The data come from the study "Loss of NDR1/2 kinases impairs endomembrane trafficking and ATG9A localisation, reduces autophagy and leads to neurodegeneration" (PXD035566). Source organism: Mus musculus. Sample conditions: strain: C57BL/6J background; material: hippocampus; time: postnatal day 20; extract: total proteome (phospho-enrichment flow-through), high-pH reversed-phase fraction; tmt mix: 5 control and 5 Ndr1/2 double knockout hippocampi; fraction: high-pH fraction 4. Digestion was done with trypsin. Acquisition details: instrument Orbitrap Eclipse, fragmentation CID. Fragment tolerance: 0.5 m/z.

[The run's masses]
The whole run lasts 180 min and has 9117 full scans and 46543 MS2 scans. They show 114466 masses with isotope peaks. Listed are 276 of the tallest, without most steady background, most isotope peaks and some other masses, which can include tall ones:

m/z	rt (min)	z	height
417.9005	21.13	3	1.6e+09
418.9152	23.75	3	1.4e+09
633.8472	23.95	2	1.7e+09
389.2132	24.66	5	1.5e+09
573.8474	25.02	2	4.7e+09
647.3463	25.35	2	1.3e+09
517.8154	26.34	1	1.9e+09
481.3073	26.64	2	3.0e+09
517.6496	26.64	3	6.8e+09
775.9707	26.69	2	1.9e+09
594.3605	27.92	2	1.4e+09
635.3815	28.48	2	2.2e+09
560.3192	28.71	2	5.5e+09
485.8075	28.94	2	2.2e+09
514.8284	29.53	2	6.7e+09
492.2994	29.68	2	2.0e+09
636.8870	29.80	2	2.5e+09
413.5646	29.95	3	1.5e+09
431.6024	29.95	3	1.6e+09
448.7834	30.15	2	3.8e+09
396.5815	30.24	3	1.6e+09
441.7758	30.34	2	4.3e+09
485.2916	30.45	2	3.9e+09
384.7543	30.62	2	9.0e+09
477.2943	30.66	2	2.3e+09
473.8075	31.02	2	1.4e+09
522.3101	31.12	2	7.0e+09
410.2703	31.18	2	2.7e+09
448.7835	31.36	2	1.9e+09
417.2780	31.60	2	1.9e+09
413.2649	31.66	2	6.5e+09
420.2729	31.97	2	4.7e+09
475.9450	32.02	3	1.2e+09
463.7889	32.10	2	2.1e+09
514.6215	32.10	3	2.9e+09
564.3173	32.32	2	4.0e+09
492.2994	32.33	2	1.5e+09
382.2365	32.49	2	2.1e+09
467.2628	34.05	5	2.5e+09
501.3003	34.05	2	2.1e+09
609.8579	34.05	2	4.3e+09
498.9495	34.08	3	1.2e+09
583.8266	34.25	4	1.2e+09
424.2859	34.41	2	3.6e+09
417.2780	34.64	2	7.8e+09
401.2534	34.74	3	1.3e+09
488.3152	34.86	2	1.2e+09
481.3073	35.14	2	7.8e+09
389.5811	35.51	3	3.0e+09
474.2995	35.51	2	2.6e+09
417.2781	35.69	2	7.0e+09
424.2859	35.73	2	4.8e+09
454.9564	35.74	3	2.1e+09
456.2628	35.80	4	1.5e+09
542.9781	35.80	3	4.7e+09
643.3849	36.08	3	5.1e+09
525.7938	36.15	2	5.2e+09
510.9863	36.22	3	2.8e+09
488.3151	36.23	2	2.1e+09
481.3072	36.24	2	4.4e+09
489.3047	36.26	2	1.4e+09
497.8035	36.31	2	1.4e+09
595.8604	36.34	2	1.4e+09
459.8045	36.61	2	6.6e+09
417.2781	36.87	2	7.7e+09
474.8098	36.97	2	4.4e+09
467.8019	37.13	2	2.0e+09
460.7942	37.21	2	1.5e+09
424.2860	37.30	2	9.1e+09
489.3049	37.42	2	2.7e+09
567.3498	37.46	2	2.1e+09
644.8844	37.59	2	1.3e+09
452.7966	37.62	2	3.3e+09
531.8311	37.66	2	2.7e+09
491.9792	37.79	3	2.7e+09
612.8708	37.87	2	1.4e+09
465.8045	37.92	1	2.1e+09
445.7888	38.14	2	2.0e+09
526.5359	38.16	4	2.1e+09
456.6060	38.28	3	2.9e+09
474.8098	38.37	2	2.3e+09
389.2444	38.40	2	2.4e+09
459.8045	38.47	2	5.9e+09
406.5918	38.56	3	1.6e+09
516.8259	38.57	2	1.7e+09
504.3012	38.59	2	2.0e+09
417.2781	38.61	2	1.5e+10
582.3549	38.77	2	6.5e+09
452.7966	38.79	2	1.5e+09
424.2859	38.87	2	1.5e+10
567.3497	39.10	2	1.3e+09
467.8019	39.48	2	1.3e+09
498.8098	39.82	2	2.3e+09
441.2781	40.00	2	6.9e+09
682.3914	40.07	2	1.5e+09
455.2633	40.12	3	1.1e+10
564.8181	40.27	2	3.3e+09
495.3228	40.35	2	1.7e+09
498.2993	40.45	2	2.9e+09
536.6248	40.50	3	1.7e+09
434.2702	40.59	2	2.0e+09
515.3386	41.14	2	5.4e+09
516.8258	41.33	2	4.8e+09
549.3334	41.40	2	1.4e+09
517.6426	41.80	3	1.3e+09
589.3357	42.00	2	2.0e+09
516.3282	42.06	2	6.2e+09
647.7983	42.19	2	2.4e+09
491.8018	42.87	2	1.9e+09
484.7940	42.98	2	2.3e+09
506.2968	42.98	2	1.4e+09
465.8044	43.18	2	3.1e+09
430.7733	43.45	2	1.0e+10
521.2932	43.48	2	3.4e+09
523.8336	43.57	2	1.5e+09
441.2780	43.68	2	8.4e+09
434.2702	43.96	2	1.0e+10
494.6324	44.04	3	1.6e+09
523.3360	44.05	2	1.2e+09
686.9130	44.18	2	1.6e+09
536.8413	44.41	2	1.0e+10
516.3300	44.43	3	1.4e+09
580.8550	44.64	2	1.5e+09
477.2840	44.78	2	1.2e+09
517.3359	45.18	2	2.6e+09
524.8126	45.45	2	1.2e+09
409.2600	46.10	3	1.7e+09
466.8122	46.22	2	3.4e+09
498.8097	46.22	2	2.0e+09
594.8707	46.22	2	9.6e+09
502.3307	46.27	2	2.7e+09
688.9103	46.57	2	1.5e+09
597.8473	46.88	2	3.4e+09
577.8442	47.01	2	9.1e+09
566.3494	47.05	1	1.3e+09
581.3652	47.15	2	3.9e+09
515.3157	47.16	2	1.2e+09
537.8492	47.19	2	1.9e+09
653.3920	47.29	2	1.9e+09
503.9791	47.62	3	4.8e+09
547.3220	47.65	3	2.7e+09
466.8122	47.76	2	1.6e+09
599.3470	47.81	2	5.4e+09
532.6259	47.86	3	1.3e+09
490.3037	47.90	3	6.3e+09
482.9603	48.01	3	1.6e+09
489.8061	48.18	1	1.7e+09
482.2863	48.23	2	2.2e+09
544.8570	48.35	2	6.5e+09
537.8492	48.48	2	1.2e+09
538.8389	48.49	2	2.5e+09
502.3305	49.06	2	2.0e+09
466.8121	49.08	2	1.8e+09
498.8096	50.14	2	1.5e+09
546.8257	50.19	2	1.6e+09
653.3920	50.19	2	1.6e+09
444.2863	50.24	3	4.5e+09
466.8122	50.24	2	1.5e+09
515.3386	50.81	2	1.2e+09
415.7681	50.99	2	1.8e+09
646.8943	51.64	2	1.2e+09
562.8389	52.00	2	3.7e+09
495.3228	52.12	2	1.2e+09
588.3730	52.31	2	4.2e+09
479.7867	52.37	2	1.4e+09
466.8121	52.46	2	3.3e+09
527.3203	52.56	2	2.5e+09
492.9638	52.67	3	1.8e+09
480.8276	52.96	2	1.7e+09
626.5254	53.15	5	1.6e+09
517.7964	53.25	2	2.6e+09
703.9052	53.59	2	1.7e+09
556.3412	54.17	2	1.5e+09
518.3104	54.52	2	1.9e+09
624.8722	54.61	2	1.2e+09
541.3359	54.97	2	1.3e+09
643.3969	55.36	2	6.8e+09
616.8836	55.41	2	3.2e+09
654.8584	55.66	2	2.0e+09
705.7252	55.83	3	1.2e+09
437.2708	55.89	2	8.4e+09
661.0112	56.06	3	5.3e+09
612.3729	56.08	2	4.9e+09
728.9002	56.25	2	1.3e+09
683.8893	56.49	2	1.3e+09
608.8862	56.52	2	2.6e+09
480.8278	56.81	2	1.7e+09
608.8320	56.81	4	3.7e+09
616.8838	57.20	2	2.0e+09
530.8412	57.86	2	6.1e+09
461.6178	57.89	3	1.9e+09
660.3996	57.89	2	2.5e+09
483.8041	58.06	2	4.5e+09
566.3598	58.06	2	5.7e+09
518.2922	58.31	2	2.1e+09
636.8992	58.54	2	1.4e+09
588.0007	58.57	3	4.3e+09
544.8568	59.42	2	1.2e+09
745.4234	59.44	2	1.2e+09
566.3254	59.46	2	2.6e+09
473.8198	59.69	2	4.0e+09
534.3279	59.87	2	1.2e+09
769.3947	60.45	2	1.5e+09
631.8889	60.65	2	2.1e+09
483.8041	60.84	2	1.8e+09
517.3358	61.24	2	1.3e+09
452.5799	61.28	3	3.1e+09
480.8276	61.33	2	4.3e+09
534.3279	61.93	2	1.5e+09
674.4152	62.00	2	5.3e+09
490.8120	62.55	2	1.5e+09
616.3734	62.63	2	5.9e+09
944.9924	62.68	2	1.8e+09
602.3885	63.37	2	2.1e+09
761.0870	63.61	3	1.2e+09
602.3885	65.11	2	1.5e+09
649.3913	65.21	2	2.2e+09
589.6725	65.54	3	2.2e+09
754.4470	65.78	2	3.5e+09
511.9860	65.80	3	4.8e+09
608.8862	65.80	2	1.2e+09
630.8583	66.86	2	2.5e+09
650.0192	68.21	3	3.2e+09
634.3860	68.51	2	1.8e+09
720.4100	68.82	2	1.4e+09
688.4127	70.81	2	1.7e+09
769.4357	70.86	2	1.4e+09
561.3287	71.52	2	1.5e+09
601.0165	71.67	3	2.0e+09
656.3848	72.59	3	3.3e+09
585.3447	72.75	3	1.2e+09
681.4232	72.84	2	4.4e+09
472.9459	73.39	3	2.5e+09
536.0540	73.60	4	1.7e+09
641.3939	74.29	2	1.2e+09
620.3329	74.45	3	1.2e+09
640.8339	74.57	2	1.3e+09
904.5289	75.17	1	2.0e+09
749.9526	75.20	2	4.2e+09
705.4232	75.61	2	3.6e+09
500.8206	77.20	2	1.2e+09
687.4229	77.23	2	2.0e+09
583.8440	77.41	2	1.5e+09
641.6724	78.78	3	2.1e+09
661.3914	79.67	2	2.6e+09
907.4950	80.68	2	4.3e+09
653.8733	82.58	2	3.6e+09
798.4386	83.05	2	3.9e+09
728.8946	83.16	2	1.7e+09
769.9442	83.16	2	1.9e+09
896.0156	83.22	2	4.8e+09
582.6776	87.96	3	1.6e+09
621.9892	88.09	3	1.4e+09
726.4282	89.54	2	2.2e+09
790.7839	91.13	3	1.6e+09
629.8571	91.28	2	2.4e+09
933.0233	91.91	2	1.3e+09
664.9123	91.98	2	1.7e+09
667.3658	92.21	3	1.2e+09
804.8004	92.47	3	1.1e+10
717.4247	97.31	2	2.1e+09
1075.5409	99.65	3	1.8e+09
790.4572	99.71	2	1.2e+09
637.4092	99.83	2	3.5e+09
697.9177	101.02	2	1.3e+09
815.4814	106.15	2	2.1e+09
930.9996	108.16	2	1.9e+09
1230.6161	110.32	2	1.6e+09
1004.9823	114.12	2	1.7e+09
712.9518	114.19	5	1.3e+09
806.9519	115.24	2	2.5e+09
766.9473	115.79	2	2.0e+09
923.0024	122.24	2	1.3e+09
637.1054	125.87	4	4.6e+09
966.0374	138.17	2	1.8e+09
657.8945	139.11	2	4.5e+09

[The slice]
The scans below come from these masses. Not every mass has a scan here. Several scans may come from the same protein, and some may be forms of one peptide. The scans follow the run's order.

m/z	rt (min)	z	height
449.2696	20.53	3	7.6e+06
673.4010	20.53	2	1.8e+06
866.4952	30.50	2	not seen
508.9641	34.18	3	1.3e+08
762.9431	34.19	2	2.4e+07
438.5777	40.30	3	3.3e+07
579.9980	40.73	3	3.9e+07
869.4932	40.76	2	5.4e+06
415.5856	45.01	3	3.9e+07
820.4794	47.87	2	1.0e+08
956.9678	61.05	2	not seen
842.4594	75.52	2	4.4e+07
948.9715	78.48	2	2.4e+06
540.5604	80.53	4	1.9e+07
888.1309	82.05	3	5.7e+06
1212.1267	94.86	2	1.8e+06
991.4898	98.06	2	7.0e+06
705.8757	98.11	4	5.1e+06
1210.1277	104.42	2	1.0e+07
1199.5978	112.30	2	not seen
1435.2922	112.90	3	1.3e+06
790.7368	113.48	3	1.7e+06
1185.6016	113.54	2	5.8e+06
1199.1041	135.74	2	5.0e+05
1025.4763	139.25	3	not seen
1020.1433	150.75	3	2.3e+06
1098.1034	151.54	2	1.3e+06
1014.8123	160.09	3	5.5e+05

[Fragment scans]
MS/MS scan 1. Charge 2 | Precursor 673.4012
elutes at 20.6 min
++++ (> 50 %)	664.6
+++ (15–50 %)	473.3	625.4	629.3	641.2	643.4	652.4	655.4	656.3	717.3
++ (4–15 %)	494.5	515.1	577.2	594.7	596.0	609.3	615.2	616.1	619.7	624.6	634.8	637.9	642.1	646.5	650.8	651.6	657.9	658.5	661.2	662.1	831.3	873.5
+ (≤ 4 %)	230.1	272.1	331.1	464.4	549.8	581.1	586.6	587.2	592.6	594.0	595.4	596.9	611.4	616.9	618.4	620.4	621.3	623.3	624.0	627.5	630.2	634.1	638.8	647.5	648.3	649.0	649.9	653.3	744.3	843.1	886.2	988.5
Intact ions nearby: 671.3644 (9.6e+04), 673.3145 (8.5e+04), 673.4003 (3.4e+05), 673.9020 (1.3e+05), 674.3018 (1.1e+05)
Fragment assignments:
ion	m/z
y2	473.3
y3	629.3
y4	744.3
y6++	494.5
b4	717.3
b5	873.5
y3-H2O	611.4
a1	331.1
precursor-H2O++	664.6
y3 isotope	630.2
Best match: [+229.1629]-ERSDRPK[+229.1629] (near certain)
Source protein: Ephrin type-A receptor 4 (Epha4, Q03137)

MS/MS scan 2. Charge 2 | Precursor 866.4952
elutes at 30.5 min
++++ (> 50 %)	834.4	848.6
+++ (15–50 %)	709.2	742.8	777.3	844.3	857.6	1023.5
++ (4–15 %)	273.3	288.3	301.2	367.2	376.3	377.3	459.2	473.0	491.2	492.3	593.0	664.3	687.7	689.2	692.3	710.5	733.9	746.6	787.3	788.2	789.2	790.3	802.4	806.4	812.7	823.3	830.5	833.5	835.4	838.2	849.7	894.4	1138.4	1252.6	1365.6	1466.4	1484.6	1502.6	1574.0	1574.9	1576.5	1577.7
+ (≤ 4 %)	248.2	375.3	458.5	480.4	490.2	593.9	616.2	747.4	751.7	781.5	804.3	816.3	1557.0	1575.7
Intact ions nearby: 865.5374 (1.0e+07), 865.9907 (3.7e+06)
Fragment assignments: no assignments
Best match: unidentified

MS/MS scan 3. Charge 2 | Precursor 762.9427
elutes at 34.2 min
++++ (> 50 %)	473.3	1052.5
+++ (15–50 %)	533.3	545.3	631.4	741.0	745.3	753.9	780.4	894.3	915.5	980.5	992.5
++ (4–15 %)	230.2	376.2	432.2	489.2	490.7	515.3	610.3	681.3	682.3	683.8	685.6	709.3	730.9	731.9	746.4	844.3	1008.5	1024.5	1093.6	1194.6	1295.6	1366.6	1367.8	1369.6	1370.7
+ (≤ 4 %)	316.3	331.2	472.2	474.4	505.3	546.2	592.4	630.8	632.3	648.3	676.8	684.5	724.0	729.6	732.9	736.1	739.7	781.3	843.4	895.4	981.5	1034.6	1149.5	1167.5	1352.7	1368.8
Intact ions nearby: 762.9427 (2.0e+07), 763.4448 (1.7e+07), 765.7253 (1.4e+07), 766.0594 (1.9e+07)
Fragment assignments:
ion	m/z
y1	376.2
y2	473.3
y3	610.3
y4	681.3
y5	780.4
y7	992.5
y8	1093.6
y9	1194.6
b1	331.2
b2	432.2
b3	533.3
b5	745.3
b6	844.3
b7	915.5
b8	1052.5
b9	1149.5
y3-H2O	592.4
b3-H2O	515.3
a3	505.3
a8	1024.5
precursor-H2O++	753.9
y2 isotope	474.4
y4 isotope	682.3
b5 isotope	746.4
y5 isotope	781.3
Best match: [+229.1629]-TTTPDVAHPK[+229.1629] (near certain)
Source protein: Oxidation resistance protein 1 (Oxr1, Q4KMM3)

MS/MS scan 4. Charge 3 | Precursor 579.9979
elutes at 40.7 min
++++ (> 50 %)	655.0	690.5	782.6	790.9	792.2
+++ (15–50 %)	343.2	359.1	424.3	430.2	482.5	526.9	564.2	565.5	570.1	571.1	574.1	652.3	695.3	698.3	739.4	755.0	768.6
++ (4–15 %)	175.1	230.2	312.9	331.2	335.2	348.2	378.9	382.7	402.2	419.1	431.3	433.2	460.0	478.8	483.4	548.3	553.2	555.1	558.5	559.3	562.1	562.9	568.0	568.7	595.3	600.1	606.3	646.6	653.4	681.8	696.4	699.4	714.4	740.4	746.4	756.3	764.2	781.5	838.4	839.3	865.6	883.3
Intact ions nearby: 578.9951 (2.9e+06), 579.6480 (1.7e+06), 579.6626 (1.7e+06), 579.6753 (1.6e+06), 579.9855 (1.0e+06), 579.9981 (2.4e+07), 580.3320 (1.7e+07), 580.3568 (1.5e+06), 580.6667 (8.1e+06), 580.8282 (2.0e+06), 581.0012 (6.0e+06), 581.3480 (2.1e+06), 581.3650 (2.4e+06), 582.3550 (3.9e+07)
Fragment assignments:
ion	m/z
y1	175.1
y3	343.2
y6++	335.2
y7	756.3
y7++	378.9
y9++	478.8
y13++	655.0
y14++	690.5
b1	359.1
b2	430.2
b5	695.3
b7	883.3
b12++	698.3
b14++	782.6
y5-NH3	595.3
y6-NH3	652.3
y8-NH3	838.4
b6-H2O	764.2
b7-H2O++	433.2
a1	331.2
a2	402.2
precursor-H2O+++	574.1
b2 isotope	431.3
y6-NH3 isotope	653.4
b5 isotope	696.4
y8-NH3 isotope	839.3
Best match: [+229.1629]-EAPPASTVSGIRPAR (near certain)
Source protein: Oxidation resistance protein 1 (Oxr1, Q4KMM3)

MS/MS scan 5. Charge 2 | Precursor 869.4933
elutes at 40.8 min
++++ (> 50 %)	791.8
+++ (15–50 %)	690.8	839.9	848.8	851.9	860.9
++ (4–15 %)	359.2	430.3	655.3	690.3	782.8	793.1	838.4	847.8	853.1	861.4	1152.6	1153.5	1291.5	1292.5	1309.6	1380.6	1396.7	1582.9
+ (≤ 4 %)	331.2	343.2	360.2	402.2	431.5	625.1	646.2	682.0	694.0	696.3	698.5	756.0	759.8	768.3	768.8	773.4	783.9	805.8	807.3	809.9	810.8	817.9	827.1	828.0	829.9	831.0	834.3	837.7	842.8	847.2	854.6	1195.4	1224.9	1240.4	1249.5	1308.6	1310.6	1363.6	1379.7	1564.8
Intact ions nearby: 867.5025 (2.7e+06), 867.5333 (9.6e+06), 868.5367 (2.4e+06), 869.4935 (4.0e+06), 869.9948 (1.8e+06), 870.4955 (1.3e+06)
Same neutral mass as scan 4, at another charge and at about the same time. The peaks in common include scan 4's b1, b2, y3, y13++ and y14++.
Fragment assignments:
ion	m/z
y3	343.2
y13++	655.3
y14++	690.8
b1	359.2
b2	430.3
y8-NH3	838.4
a1	331.2
precursor-H2O++	860.9
precursor-NH3++	861.4
b1 isotope	360.2
b2 isotope	431.5
Best match: [+229.1629]-EAPPASTVSGIRPAR (very likely)
Source protein: Oxidation resistance protein 1 (Oxr1, Q4KMM3)

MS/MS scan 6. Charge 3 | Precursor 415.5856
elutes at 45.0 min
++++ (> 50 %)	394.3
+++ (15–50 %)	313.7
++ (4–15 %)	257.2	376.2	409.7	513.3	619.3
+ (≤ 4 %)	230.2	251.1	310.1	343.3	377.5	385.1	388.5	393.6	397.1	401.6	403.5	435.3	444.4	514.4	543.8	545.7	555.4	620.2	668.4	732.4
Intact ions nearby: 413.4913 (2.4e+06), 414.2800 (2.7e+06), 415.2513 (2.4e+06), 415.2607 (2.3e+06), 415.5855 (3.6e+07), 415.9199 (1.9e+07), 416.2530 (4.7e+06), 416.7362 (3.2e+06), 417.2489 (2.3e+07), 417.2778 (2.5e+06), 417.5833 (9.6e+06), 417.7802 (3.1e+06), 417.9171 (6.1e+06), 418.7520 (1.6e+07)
Fragment assignments:
ion	m/z
y1	376.2
y7++	545.7
b7++	435.3
precursor-H2O+++	409.7
Best match: [+42.0106]-INFPLEIK[+229.1629] (toss-up)
Source protein: Phosphatidylinositol 3-kinase C2 domain-containing subunit gamma (Pik3c2g, O70167), if the peptide is right

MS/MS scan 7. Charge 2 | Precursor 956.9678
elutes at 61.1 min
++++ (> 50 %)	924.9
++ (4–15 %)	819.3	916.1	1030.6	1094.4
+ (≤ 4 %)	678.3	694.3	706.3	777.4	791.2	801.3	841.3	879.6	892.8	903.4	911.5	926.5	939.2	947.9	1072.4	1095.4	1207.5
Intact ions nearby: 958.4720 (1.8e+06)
Fragment assignments:
ion	m/z
y4	694.3
y5	841.3
y8	1094.4
b4	706.3
b5	819.3
b8	1072.4
b5-H2O	801.3
a5	791.2
precursor-H2O++	947.9
y8 isotope	1095.4
Best match: [+229.1629]-DC[+57.0215]NSLPGVM[+15.9949]GTC[+57.0215]K[+229.1629] (very likely)
Source protein: Ephrin type-A receptor 4 (Epha4, Q03137)

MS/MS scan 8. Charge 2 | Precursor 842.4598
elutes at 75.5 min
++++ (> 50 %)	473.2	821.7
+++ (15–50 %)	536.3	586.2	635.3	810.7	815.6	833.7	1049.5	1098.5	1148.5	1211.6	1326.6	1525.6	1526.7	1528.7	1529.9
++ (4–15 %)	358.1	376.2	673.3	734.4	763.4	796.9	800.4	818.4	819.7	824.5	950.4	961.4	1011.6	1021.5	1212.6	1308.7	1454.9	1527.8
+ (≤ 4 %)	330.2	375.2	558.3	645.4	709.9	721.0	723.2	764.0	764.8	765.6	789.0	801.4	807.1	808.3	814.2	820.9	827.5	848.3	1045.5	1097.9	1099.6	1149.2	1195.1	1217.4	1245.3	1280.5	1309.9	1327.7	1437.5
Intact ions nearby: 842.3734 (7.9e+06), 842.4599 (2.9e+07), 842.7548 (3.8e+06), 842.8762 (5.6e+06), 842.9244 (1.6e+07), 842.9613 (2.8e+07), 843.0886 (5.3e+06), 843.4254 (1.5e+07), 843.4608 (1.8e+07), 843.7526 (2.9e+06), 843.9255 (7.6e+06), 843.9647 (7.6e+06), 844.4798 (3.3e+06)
Fragment assignments:
ion	m/z
y1	376.2
y2	536.3
y3	635.3
y4	734.4
y6	1011.6
y7	1098.5
y8	1211.6
y9	1326.6
b2	473.2
b3	586.2
b4	673.3
b6	950.4
b7	1049.5
b8	1148.5
b5-H2O	818.4
a1	330.2
a3	558.3
a4	645.4
a7	1021.5
a9	1280.5
b9 or y9-H2O	1308.7
precursor-H2O++	833.7
y7 isotope	1099.6
y8 isotope	1212.6
y9 isotope	1327.7
Best match: [+229.1629]-QDISYNVVC[+57.0215]K[+229.1629] (near certain)
Source protein: Ephrin type-A receptor 4 (Epha4, Q03137)

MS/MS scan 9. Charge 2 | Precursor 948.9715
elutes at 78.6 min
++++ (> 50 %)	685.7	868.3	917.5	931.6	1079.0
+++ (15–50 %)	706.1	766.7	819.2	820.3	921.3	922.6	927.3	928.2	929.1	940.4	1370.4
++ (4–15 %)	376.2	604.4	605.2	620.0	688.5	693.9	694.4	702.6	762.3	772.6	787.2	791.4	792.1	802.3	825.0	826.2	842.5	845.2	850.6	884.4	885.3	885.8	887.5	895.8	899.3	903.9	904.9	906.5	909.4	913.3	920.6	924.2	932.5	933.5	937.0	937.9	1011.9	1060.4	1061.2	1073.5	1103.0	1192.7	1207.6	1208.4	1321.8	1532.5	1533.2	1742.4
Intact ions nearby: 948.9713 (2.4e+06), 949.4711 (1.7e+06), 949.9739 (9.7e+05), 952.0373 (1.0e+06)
Relative to scan 7, this peptide measures about 15.99 Da lighter. The peaks in common include that scan's b4, b5 and y4.
Fragment assignments:
ion	m/z
y1	376.2
y4	694.4
y6	924.2
b4	706.1
b5	819.2
y3-NH3	620.0
y8-H2O	1060.4
b5-NH3	802.3
b6-NH3	899.3
a5	791.4
Best match: [+229.1629]-DC[+57.0215]NSLPGVMGTC[+57.0215]K[+229.1629] (near certain)
Source protein: Ephrin type-A receptor 4 (Epha4, Q03137)

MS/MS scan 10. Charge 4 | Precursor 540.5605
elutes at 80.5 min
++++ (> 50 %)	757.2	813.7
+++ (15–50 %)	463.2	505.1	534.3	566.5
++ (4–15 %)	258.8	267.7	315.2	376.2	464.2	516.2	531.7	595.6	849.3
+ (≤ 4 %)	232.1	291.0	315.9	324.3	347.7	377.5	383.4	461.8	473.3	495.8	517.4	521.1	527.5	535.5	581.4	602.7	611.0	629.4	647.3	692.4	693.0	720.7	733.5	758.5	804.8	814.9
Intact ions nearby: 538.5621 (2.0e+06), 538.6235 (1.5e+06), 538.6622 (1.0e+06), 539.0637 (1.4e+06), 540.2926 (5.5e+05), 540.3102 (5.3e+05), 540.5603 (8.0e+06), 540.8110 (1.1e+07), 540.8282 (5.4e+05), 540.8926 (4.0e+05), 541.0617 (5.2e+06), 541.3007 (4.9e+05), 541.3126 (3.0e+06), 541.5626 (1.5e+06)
Fragment assignments:
ion	m/z
y1	376.2
y2	463.2
y3	534.3
y3++	267.7
y4++	324.3
b3	581.4
b4++	347.7
b11++	757.2
b11+++	505.1
b12++	813.7
b13+++	566.5
b14+++	595.6
y3-H2O	516.2
y5-H2O	758.5
y2 isotope	464.2
y3 isotope	535.5
Best match: [+229.1629]-VHDLALRADYEIASK[+229.1629] (near certain)
Source protein: Putative RNA-binding protein Luc7-like 2 (Luc7l2, Q7TNC4)

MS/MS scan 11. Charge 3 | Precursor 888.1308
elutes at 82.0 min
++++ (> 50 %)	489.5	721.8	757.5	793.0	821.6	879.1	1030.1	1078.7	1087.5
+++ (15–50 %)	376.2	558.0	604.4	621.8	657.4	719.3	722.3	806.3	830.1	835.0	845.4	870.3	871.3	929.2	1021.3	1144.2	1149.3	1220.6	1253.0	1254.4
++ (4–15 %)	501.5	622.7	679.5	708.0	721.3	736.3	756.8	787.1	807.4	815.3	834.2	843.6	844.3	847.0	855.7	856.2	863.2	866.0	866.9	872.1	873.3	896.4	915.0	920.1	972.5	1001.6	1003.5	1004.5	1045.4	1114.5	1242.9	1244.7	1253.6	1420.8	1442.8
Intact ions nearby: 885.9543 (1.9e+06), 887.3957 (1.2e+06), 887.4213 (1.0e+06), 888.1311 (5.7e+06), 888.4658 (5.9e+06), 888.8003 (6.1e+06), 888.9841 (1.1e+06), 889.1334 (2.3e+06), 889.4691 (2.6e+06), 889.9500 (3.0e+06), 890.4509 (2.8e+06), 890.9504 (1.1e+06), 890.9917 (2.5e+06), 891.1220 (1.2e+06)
Fragment assignments:
ion	m/z
y1	376.2
y2	489.5
y3	604.4
y4	719.3
y5	806.3
y8	1078.7
y9	1149.3
y10	1220.6
y12	1420.8
y18++	1045.4
b6	815.3
b7	1001.6
b7++	501.5
b8	1114.5
b8++	558.0
b9++	621.8
b10++	657.4
b11	1442.8
b11++	721.8
b12++	757.5
b13++	793.0
b14++	821.6
b16++	929.2
b17++	972.5
b18++	1030.1
b19++	1087.5
b20++	1144.2
y7-H2O	1003.5
y7-NH3	1004.5
b16-H2O++	920.1
y5 isotope	807.4
Best match: [+229.1629]-SRTPGSWLQAEAAGQSSDDIK[+229.1629] (near certain)
Source protein: WAS/WASL-interacting protein family member 3 (Wipf3, P0C7L0)

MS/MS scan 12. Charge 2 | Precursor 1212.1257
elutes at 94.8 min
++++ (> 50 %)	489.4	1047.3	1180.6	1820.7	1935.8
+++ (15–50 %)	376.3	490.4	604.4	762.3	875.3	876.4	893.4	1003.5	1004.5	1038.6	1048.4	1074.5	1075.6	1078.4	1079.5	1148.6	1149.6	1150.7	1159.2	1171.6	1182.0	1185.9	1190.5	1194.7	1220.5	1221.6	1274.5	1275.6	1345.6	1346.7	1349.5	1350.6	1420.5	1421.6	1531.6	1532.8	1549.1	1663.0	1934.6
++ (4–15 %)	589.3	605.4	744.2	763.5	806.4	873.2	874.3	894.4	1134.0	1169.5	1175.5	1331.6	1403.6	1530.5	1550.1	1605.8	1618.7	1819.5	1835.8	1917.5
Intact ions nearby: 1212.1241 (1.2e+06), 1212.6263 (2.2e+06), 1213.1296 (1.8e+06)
Against scan 11, the neutral mass is about 239.13 Da lighter. Recurring here: scan 11's y1, y2, y3, y5, y8, y9, y10 and y12. Shifted by that mass: that scan's b7 to 762.3 (b5 here), b8 to 875.3 (b6 here).
Fragment assignments:
ion	m/z
y1	376.3
y2	489.4
y3	604.4
y5	806.4
y6	893.4
y8	1078.4
y9	1149.6
y10	1220.5
y11	1349.5
y12	1420.5
y18++	1047.3
b5	762.3
b6	875.3
b7	1003.5
b8	1074.5
b10	1274.5
b11	1345.6
b17	1934.6
y11-H2O	1331.6
y12-NH3	1403.6
b5-H2O	744.2
a9	1175.5
y2 isotope	490.4
y3 isotope	605.4
b5 isotope	763.5
y6 isotope	894.4
Best match: [+229.1629]-TPGSW[+3.9949]LQAEAAGQSSDDIK[+229.1629] (very likely)
Source protein: WAS/WASL-interacting protein family member 3 (Wipf3, P0C7L0)

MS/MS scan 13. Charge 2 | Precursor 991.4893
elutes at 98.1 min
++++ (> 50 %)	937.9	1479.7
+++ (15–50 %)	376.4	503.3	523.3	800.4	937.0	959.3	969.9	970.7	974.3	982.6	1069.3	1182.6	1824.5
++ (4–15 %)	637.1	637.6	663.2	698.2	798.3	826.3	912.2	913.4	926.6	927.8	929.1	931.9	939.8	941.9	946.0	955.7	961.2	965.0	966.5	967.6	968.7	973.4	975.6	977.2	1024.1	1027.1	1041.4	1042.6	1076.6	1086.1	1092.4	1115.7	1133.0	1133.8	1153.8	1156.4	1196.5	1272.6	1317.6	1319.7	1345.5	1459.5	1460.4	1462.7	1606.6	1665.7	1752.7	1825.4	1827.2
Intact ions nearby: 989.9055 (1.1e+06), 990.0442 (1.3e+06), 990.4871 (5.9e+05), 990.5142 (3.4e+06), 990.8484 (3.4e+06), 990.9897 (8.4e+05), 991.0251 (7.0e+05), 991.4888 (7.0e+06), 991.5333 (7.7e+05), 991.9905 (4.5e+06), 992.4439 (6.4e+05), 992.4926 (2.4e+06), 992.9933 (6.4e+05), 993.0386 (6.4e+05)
Fragment assignments:
ion	m/z
y1	376.4
y2	523.3
y3	637.6
y4	800.4
y5	913.4
y6	1042.6
y7	1156.4
y8	1319.7
y9	1479.7
y11	1665.7
b3	503.3
b4	663.2
b5	826.3
b7	1069.3
b8	1182.6
b9	1345.5
b10	1459.5
b11	1606.6
y9-NH3	1462.7
a5	798.3
a7	1041.4
a9	1317.6
precursor-H2O++	982.6
b10 isotope	1460.4
Best match: [+229.1629]-SADC[+57.0215]YNEIYNFK[+229.1629] (near certain)
Source protein: Transmembrane protein 87A (Tmem87a, Q8BXN9)

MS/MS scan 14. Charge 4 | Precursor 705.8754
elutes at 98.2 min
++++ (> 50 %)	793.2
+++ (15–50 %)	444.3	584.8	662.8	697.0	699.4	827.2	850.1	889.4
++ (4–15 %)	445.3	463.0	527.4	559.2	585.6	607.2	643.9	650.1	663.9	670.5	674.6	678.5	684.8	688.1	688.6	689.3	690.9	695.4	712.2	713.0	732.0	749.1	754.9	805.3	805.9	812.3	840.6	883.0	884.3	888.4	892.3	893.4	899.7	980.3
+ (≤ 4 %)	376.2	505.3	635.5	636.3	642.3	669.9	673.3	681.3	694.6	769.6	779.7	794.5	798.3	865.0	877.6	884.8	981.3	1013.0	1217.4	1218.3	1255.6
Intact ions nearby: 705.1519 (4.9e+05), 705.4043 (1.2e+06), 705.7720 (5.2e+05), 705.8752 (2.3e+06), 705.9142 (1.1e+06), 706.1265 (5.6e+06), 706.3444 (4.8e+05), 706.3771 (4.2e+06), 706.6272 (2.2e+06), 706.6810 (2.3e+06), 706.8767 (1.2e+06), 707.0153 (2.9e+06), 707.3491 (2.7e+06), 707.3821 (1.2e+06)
Fragment assignments:
ion	m/z
y4	444.3
y5	559.2
y6	688.1
y8	892.3
y12++	712.2
y14++	798.3
y15++	827.2
y16++	884.3
y18++	1013.0
b4	697.0
b8++	584.8
b11++	699.4
b12++	749.1
b13++	805.3
b15+++	643.9
b18+++	754.9
b19+++	793.2
b20+++	812.3
b22+++	883.0
y11++ or b16+++	662.8
y4 isotope	445.3
y8 isotope	893.4
Best match: [+229.1629]-IRPTVQEDGGDVIYRGFEDGIVR (near certain)
Source protein: NFU1 iron-sulfur cluster scaffold homolog, mitochondrial (Nfu1, Q9QZ23)

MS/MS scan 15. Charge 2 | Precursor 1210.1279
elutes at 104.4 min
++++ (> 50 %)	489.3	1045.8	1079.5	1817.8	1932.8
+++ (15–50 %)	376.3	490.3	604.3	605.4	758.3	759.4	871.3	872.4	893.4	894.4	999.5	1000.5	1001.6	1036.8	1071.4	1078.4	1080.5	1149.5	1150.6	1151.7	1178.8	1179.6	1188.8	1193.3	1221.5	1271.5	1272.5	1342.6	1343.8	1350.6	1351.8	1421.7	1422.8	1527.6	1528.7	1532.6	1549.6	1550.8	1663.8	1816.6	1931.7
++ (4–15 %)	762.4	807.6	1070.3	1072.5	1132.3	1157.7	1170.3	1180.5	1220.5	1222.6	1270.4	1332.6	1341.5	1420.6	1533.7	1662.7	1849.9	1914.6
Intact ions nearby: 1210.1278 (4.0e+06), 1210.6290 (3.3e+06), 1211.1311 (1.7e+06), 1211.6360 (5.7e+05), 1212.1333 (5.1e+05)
Relative to scan 12, the neutral mass is about 4.00 Da lighter. Recurring here: that scan's y1, y2, y3, y6, y8, y9, y10 and y12. Moved by the same mass: scan 12's b5 to 758.3, b6 to 871.3, b7 to 999.5, b10 to 1270.4, b11 to 1341.5.
Fragment assignments:
ion	m/z
y1	376.3
y2	489.3
y3	604.3
y6	893.4
y8	1078.4
y9	1149.5
y10	1220.5
y12	1420.6
b5	758.3
b6	871.3
b7	999.5
b10	1270.4
b11	1341.5
y11-NH3	1332.6
Best match: [+229.1629]-TPGSWLQAEAAGQSSDDIK[+229.1629] (near certain)
Source protein: WAS/WASL-interacting protein family member 3 (Wipf3, P0C7L0)

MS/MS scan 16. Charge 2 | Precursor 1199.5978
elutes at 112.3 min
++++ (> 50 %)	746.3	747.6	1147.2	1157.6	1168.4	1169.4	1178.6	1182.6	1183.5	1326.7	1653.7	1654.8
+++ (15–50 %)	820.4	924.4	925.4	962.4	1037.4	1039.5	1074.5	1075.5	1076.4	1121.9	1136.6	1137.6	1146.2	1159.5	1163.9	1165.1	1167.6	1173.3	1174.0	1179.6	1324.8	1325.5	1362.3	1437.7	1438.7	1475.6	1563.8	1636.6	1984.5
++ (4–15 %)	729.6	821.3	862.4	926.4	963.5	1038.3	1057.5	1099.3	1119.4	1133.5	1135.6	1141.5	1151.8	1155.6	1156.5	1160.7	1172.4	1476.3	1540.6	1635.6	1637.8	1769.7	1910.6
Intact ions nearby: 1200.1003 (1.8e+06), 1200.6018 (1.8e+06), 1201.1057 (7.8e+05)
Fragment assignments:
ion	m/z
y5	924.4
y6	1037.4
y9	1324.8
y10	1437.7
b4	746.3
b7	1074.5
y4-NH3	820.4
b7-NH3	1057.5
y4-NH3 isotope	821.3
y6 isotope	1038.3
Best match: [+229.1629]-WNTDNTLGTEISW[+31.9898]ENK[+229.1629] (toss-up)
Source protein: Non-selective voltage-gated ion channel VDAC3 (Vdac3, Q60931), if the peptide is right

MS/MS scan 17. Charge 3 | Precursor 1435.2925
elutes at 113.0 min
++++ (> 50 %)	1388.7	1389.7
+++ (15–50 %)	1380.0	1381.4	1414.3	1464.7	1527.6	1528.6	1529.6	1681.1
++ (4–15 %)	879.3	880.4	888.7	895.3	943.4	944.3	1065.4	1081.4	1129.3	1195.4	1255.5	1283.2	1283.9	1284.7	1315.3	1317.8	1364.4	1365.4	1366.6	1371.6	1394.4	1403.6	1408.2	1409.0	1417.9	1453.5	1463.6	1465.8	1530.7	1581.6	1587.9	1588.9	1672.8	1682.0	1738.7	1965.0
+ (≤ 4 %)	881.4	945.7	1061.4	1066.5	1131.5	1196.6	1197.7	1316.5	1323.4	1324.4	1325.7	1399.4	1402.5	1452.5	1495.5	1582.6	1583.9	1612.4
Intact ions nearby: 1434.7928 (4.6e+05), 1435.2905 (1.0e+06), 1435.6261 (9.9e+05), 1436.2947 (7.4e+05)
Fragment assignments:
ion	m/z
y5	895.3
y7	1081.4
y10	1453.5
y16++	1061.4
y22++	1388.7
y25++	1587.9
y27++	1681.1
b6	943.4
b8	1129.3
b11	1527.6
y22-NH3++ or y22-H2O++	1380.0
b6 isotope	944.3
Best match: [+229.1629]-M[+15.9949]YC[+57.0215]GADGEWLVPIGNC[+57.0215]LC[+57.0215]NAGHEEQN[+0.9840]GEC[+57.0215]QAC[+57.0215]K[+229.1629] selected as M+1 (likely)
Source protein: Ephrin type-A receptor 4 (Epha4, Q03137), if the peptide is right

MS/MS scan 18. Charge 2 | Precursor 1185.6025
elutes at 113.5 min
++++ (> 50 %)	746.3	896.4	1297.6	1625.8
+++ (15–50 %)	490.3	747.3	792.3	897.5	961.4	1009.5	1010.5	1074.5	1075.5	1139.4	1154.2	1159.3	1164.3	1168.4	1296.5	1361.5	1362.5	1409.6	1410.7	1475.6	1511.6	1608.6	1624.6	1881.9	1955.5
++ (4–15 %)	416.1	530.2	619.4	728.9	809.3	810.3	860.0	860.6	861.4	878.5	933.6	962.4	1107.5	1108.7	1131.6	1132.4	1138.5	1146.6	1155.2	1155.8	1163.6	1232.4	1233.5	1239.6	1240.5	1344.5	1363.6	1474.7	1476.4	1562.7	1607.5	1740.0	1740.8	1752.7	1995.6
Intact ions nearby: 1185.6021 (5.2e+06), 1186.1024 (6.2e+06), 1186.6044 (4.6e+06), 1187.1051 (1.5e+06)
Fragment assignments:
ion	m/z
y2	490.3
y3	619.4
y4	809.3
y5	896.4
y6	1009.5
y7	1138.5
y8	1239.6
y9	1296.5
y10	1409.6
y12	1624.6
b1	416.1
b2	530.2
b4	746.3
b6	961.4
b7	1074.5
b9	1232.4
b10	1361.5
b11	1474.7
y4-NH3	792.3
y5-H2O	878.5
y13-H2O++	861.4
b10-NH3	1344.5
b4 isotope	747.3
y4 isotope	810.3
y5 isotope	897.5
b6 isotope	962.4
b7 isotope	1075.5
Best match: [+229.1629]-WNTDNTLGTEISW[+3.9949]ENK[+229.1629] (very likely)
Source protein: Non-selective voltage-gated ion channel VDAC3 (Vdac3, Q60931)

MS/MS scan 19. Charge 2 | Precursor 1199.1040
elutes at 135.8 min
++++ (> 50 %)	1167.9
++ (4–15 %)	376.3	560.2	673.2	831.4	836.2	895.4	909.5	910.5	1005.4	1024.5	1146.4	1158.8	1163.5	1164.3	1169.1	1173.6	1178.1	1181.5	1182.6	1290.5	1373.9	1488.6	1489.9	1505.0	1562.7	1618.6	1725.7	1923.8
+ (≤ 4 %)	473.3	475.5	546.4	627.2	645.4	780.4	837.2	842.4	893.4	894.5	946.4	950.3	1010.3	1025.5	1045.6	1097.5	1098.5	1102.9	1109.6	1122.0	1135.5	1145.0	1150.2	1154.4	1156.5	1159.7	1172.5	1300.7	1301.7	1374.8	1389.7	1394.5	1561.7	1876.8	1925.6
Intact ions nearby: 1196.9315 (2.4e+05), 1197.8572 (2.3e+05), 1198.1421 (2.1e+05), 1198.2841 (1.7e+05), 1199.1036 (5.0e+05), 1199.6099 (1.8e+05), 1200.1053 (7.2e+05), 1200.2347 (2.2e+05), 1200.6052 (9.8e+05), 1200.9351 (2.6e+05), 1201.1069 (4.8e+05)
Fragment assignments:
ion	m/z
y1	376.3
y3	546.4
y5	780.4
y6	909.5
y7	1024.5
y9	1300.7
y12	1561.7
b3	473.3
b4	560.2
b5	673.2
b7	893.4
b8	950.3
b9	1097.5
b12	1488.6
y8-H2O	1135.5
a5	645.4
y6 isotope	910.5
y7 isotope	1025.5
y9 isotope	1301.7
Best match: [+229.1629]-GGESIYGGFFEDESFAVK[+229.1629] (near certain)
Source protein: Peptidyl-prolyl cis-trans isomerase G (Ppig, A2AR02)

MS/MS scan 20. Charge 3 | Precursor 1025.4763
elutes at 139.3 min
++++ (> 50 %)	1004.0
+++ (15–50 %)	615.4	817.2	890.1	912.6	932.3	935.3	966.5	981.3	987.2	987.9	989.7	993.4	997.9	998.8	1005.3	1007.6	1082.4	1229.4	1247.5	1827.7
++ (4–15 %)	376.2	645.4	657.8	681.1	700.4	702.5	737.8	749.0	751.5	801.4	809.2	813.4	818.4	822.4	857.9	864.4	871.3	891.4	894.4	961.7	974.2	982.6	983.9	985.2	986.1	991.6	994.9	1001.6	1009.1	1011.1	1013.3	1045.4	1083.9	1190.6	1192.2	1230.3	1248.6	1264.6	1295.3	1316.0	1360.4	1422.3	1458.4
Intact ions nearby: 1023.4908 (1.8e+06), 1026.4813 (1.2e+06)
Fragment assignments:
ion	m/z
y7	817.2
y8	932.3
y9	1045.4
y10	1247.5
y11	1360.4
y21+++	737.8
b5++	376.2
b6	864.4
b7	935.3
b8	1082.4
b14++	749.0
b15++	822.4
b16++	857.9
b17	1827.7
b25++	1422.3
y10-H2O	1229.4
y19-H2O++	987.9
b15-H2O++	813.4
y7 isotope	818.4
y10-H2O isotope	1230.3
y10 isotope	1248.6
Best match: [+229.1629]-GDM[+15.9949]DSLAFGGGGGEFALW[+15.9949]LDGDLYHGR (toss-up)
Source protein: Oxidation resistance protein 1 (Oxr1, Q4KMM3), if the peptide is right

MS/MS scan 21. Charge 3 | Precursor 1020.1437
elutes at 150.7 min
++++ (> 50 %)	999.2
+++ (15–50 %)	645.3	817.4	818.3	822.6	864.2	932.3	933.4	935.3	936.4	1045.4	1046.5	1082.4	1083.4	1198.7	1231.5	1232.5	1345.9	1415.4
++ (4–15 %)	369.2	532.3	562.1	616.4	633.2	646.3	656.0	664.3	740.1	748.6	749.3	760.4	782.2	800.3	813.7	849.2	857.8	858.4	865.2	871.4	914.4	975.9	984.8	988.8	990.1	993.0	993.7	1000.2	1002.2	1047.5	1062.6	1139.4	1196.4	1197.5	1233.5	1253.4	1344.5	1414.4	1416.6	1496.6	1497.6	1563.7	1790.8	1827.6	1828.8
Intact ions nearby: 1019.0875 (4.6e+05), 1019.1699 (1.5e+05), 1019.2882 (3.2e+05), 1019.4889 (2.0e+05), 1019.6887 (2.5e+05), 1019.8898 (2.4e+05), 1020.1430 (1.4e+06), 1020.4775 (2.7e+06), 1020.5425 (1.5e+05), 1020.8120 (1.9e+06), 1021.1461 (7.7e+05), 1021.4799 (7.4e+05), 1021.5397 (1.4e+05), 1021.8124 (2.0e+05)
Fragment assignments:
ion	m/z
y3	369.2
y4	532.3
y5	645.3
y6	760.4
y7	817.4
y8	932.3
y9	1045.4
y10	1231.5
y10++	616.4
y11	1344.5
y13++	782.2
y19++	988.8
y20++	1062.6
b4	664.3
b6	864.2
b7	935.3
b8	1082.4
b9	1139.4
b10	1196.4
b11	1253.4
b14	1496.6
b14++	748.6
b15++	822.6
b16++	857.8
b24++	1345.9
b25++	1414.4
y7-NH3	800.3
b16-H2O++ or b16-NH3++	849.2
y5 isotope	646.3
y7 isotope	818.3
b6 isotope	865.2
y8 isotope	933.4
b7 isotope	936.4
y9 isotope	1046.5
b8 isotope	1083.4
b10 isotope	1197.5
y10 isotope	1232.5
Best match: [+229.1629]-GDM[+15.9949]DSLAFGGGGGEFALWLDGDLYHGR (near certain)
Source protein: Oxidation resistance protein 1 (Oxr1, Q4KMM3)

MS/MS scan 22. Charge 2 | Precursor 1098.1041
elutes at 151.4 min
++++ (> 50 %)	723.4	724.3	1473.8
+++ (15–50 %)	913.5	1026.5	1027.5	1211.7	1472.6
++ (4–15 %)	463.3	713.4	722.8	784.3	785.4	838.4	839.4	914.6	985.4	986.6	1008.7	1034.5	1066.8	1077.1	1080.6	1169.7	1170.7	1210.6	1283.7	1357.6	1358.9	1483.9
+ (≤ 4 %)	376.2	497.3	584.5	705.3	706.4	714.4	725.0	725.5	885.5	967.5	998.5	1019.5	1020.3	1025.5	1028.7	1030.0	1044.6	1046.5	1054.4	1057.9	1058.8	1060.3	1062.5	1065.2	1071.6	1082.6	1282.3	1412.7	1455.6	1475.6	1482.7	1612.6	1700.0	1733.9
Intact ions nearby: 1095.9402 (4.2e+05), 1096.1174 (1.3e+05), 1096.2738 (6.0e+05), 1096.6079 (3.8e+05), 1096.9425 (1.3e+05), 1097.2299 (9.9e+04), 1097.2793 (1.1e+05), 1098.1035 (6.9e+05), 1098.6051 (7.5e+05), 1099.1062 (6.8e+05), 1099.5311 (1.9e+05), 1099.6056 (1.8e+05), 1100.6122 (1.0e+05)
Fragment assignments:
ion	m/z
y1	376.2
y2	463.3
y4	723.4
y5	838.4
y6	985.4
y8	1169.7
y11	1482.7
b3	497.3
b5	713.4
b6	784.3
b7	913.5
b8	1026.5
b10	1210.6
b11	1357.6
b12	1472.6
y4-H2O	705.3
y6-H2O	967.5
a7	885.5
a8	998.5
b5 isotope	714.4
y4 isotope	724.3
y5 isotope	839.4
b7 isotope	914.6
y8 isotope	1170.7
Best match: [+229.1629]-GPLSEAELALFDPYSK[+229.1629] (near certain)
Source protein: Sorting nexin-15 (Snx15, Q91WE1)

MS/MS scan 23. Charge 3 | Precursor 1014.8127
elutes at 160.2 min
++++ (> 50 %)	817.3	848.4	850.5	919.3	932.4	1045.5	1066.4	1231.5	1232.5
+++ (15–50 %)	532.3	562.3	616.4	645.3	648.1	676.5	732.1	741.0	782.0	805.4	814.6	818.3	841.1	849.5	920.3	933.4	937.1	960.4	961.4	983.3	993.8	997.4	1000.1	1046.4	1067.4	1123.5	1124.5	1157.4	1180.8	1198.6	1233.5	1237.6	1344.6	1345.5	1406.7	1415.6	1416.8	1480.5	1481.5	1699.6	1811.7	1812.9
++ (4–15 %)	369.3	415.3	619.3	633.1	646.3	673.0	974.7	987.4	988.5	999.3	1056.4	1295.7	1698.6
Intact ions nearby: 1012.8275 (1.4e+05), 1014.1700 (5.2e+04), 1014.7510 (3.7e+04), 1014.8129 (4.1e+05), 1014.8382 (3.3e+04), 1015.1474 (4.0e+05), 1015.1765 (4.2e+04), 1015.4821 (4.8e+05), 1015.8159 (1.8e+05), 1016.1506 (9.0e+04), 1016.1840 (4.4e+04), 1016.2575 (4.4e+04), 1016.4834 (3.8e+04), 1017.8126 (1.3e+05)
Compared with scan 21, this peptide measures about 15.99 Da lighter. The peaks in common include that scan's y5, y7, y8, y9, y10, y10++, y11 and y13++. Moved by the same mass: that scan's b4 to 648.1, b6 to 848.4, b8 to 1066.4, b9 to 1123.5, b11 to 1237.6.
Fragment assignments:
ion	m/z
y3	369.3
y4	532.3
y5	645.3
y7	817.3
y8	932.4
y9	1045.5
y10	1231.5
y10++	616.4
y11	1344.6
y11++	673.0
y12	1415.6
y13++	782.0
y18++	960.4
y23++	1198.6
b4	648.1
b6	848.4
b8	1066.4
b9	1123.5
b9++	562.3
b11	1237.6
b11++	619.3
b13++	676.5
b14	1480.5
b14++	741.0
b15++	814.6
b17	1811.7
b18++	999.3
b19++	1056.4
b15-H2O++	805.4
b16-H2O++	841.1
b7 or y26+++	919.3
y5 isotope	646.3
y7 isotope	818.3
b6 isotope	849.5
y8 isotope	933.4
y9 isotope	1046.4
b8 isotope	1067.4
b9 isotope	1124.5
y10 isotope	1232.5
y12 isotope	1416.8
Best match: [+229.1629]-GDMDSLAFGGGGGEFALWLDGDLYHGR (near certain)
Source protein: Oxidation resistance protein 1 (Oxr1, Q4KMM3)

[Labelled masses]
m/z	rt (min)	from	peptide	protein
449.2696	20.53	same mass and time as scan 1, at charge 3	[+229.1629]-ERSDRPK[+229.1629]	Epha4
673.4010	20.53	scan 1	[+229.1629]-ERSDRPK[+229.1629]	Epha4
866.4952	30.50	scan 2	not assigned	-
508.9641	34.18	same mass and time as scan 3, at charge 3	[+229.1629]-TTTPDVAHPK[+229.1629]	Oxr1
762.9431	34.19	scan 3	[+229.1629]-TTTPDVAHPK[+229.1629]	Oxr1
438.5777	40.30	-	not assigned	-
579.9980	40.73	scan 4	[+229.1629]-EAPPASTVSGIRPAR	Oxr1
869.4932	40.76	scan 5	[+229.1629]-EAPPASTVSGIRPAR	Oxr1
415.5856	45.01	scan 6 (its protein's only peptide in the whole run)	[+42.0106]-INFPLEIK[+229.1629] (only a guess)	Pik3c2g, if the peptide is right (rests on one peptide)
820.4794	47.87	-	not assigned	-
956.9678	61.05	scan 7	[+229.1629]-DC[+57.0215]NSLPGVM[+15.9949]GTC[+57.0215]K[+229.1629]	Epha4
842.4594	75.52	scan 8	[+229.1629]-QDISYNVVC[+57.0215]K[+229.1629]	Epha4
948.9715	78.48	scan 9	[+229.1629]-DC[+57.0215]NSLPGVMGTC[+57.0215]K[+229.1629]	Epha4
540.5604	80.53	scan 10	[+229.1629]-VHDLALRADYEIASK[+229.1629]	Luc7l2
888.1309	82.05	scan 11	[+229.1629]-SRTPGSWLQAEAAGQSSDDIK[+229.1629]	Wipf3
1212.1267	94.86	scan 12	[+229.1629]-TPGSW[+3.9949]LQAEAAGQSSDDIK[+229.1629]	Wipf3
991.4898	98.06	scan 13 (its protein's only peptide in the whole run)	[+229.1629]-SADC[+57.0215]YNEIYNFK[+229.1629]	Tmem87a (rests on one peptide)
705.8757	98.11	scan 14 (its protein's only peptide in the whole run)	[+229.1629]-IRPTVQEDGGDVIYRGFEDGIVR	Nfu1 (rests on one peptide)
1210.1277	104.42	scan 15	[+229.1629]-TPGSWLQAEAAGQSSDDIK[+229.1629]	Wipf3
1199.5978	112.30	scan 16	[+229.1629]-WNTDNTLGTEISW[+31.9898]ENK[+229.1629] (only a guess)	Vdac3, if the peptide is right
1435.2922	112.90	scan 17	[+229.1629]-M[+15.9949]YC[+57.0215]GADGEWLVPIGNC[+57.0215]LC[+57.0215]NAGHEEQN[+0.9840]GEC[+57.0215]QAC[+57.0215]K[+229.1629] selected as M+1 (uncertain)	Epha4, if the peptide is right
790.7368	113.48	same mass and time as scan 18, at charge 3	[+229.1629]-WNTDNTLGTEISW[+3.9949]ENK[+229.1629]	Vdac3
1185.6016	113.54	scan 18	[+229.1629]-WNTDNTLGTEISW[+3.9949]ENK[+229.1629]	Vdac3
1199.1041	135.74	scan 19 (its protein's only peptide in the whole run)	[+229.1629]-GGESIYGGFFEDESFAVK[+229.1629]	Ppig (rests on one peptide)
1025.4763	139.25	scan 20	[+229.1629]-GDM[+15.9949]DSLAFGGGGGEFALW[+15.9949]LDGDLYHGR (only a guess)	Oxr1, if the peptide is right
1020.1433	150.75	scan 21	[+229.1629]-GDM[+15.9949]DSLAFGGGGGEFALWLDGDLYHGR	Oxr1
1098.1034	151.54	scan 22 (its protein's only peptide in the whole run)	[+229.1629]-GPLSEAELALFDPYSK[+229.1629]	Snx15 (rests on one peptide)
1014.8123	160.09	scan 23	[+229.1629]-GDMDSLAFGGGGGEFALWLDGDLYHGR	Oxr1

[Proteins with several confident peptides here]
- Scans 1, 7, 8 and 9: 3 peptides of Ephrin type-A receptor 4 (Epha4, Q03137). These scans cover residues 107-119, 358-367 and 864-870 of its 986 residues. Scan 17 may belong here too.
- Scans 3, 4, 5, 21 and 23: 3 peptides of Oxidation resistance protein 1 (Oxr1, Q4KMM3). These scans cover residues 174-198 and 811-837 of its 866 residues. Scan 20 may belong here too.
- Scans 11, 12 and 15: 2 peptides of WAS/WASL-interacting protein family member 3 (Wipf3, P0C7L0). These scans cover residues 451-471 of its 485 residues.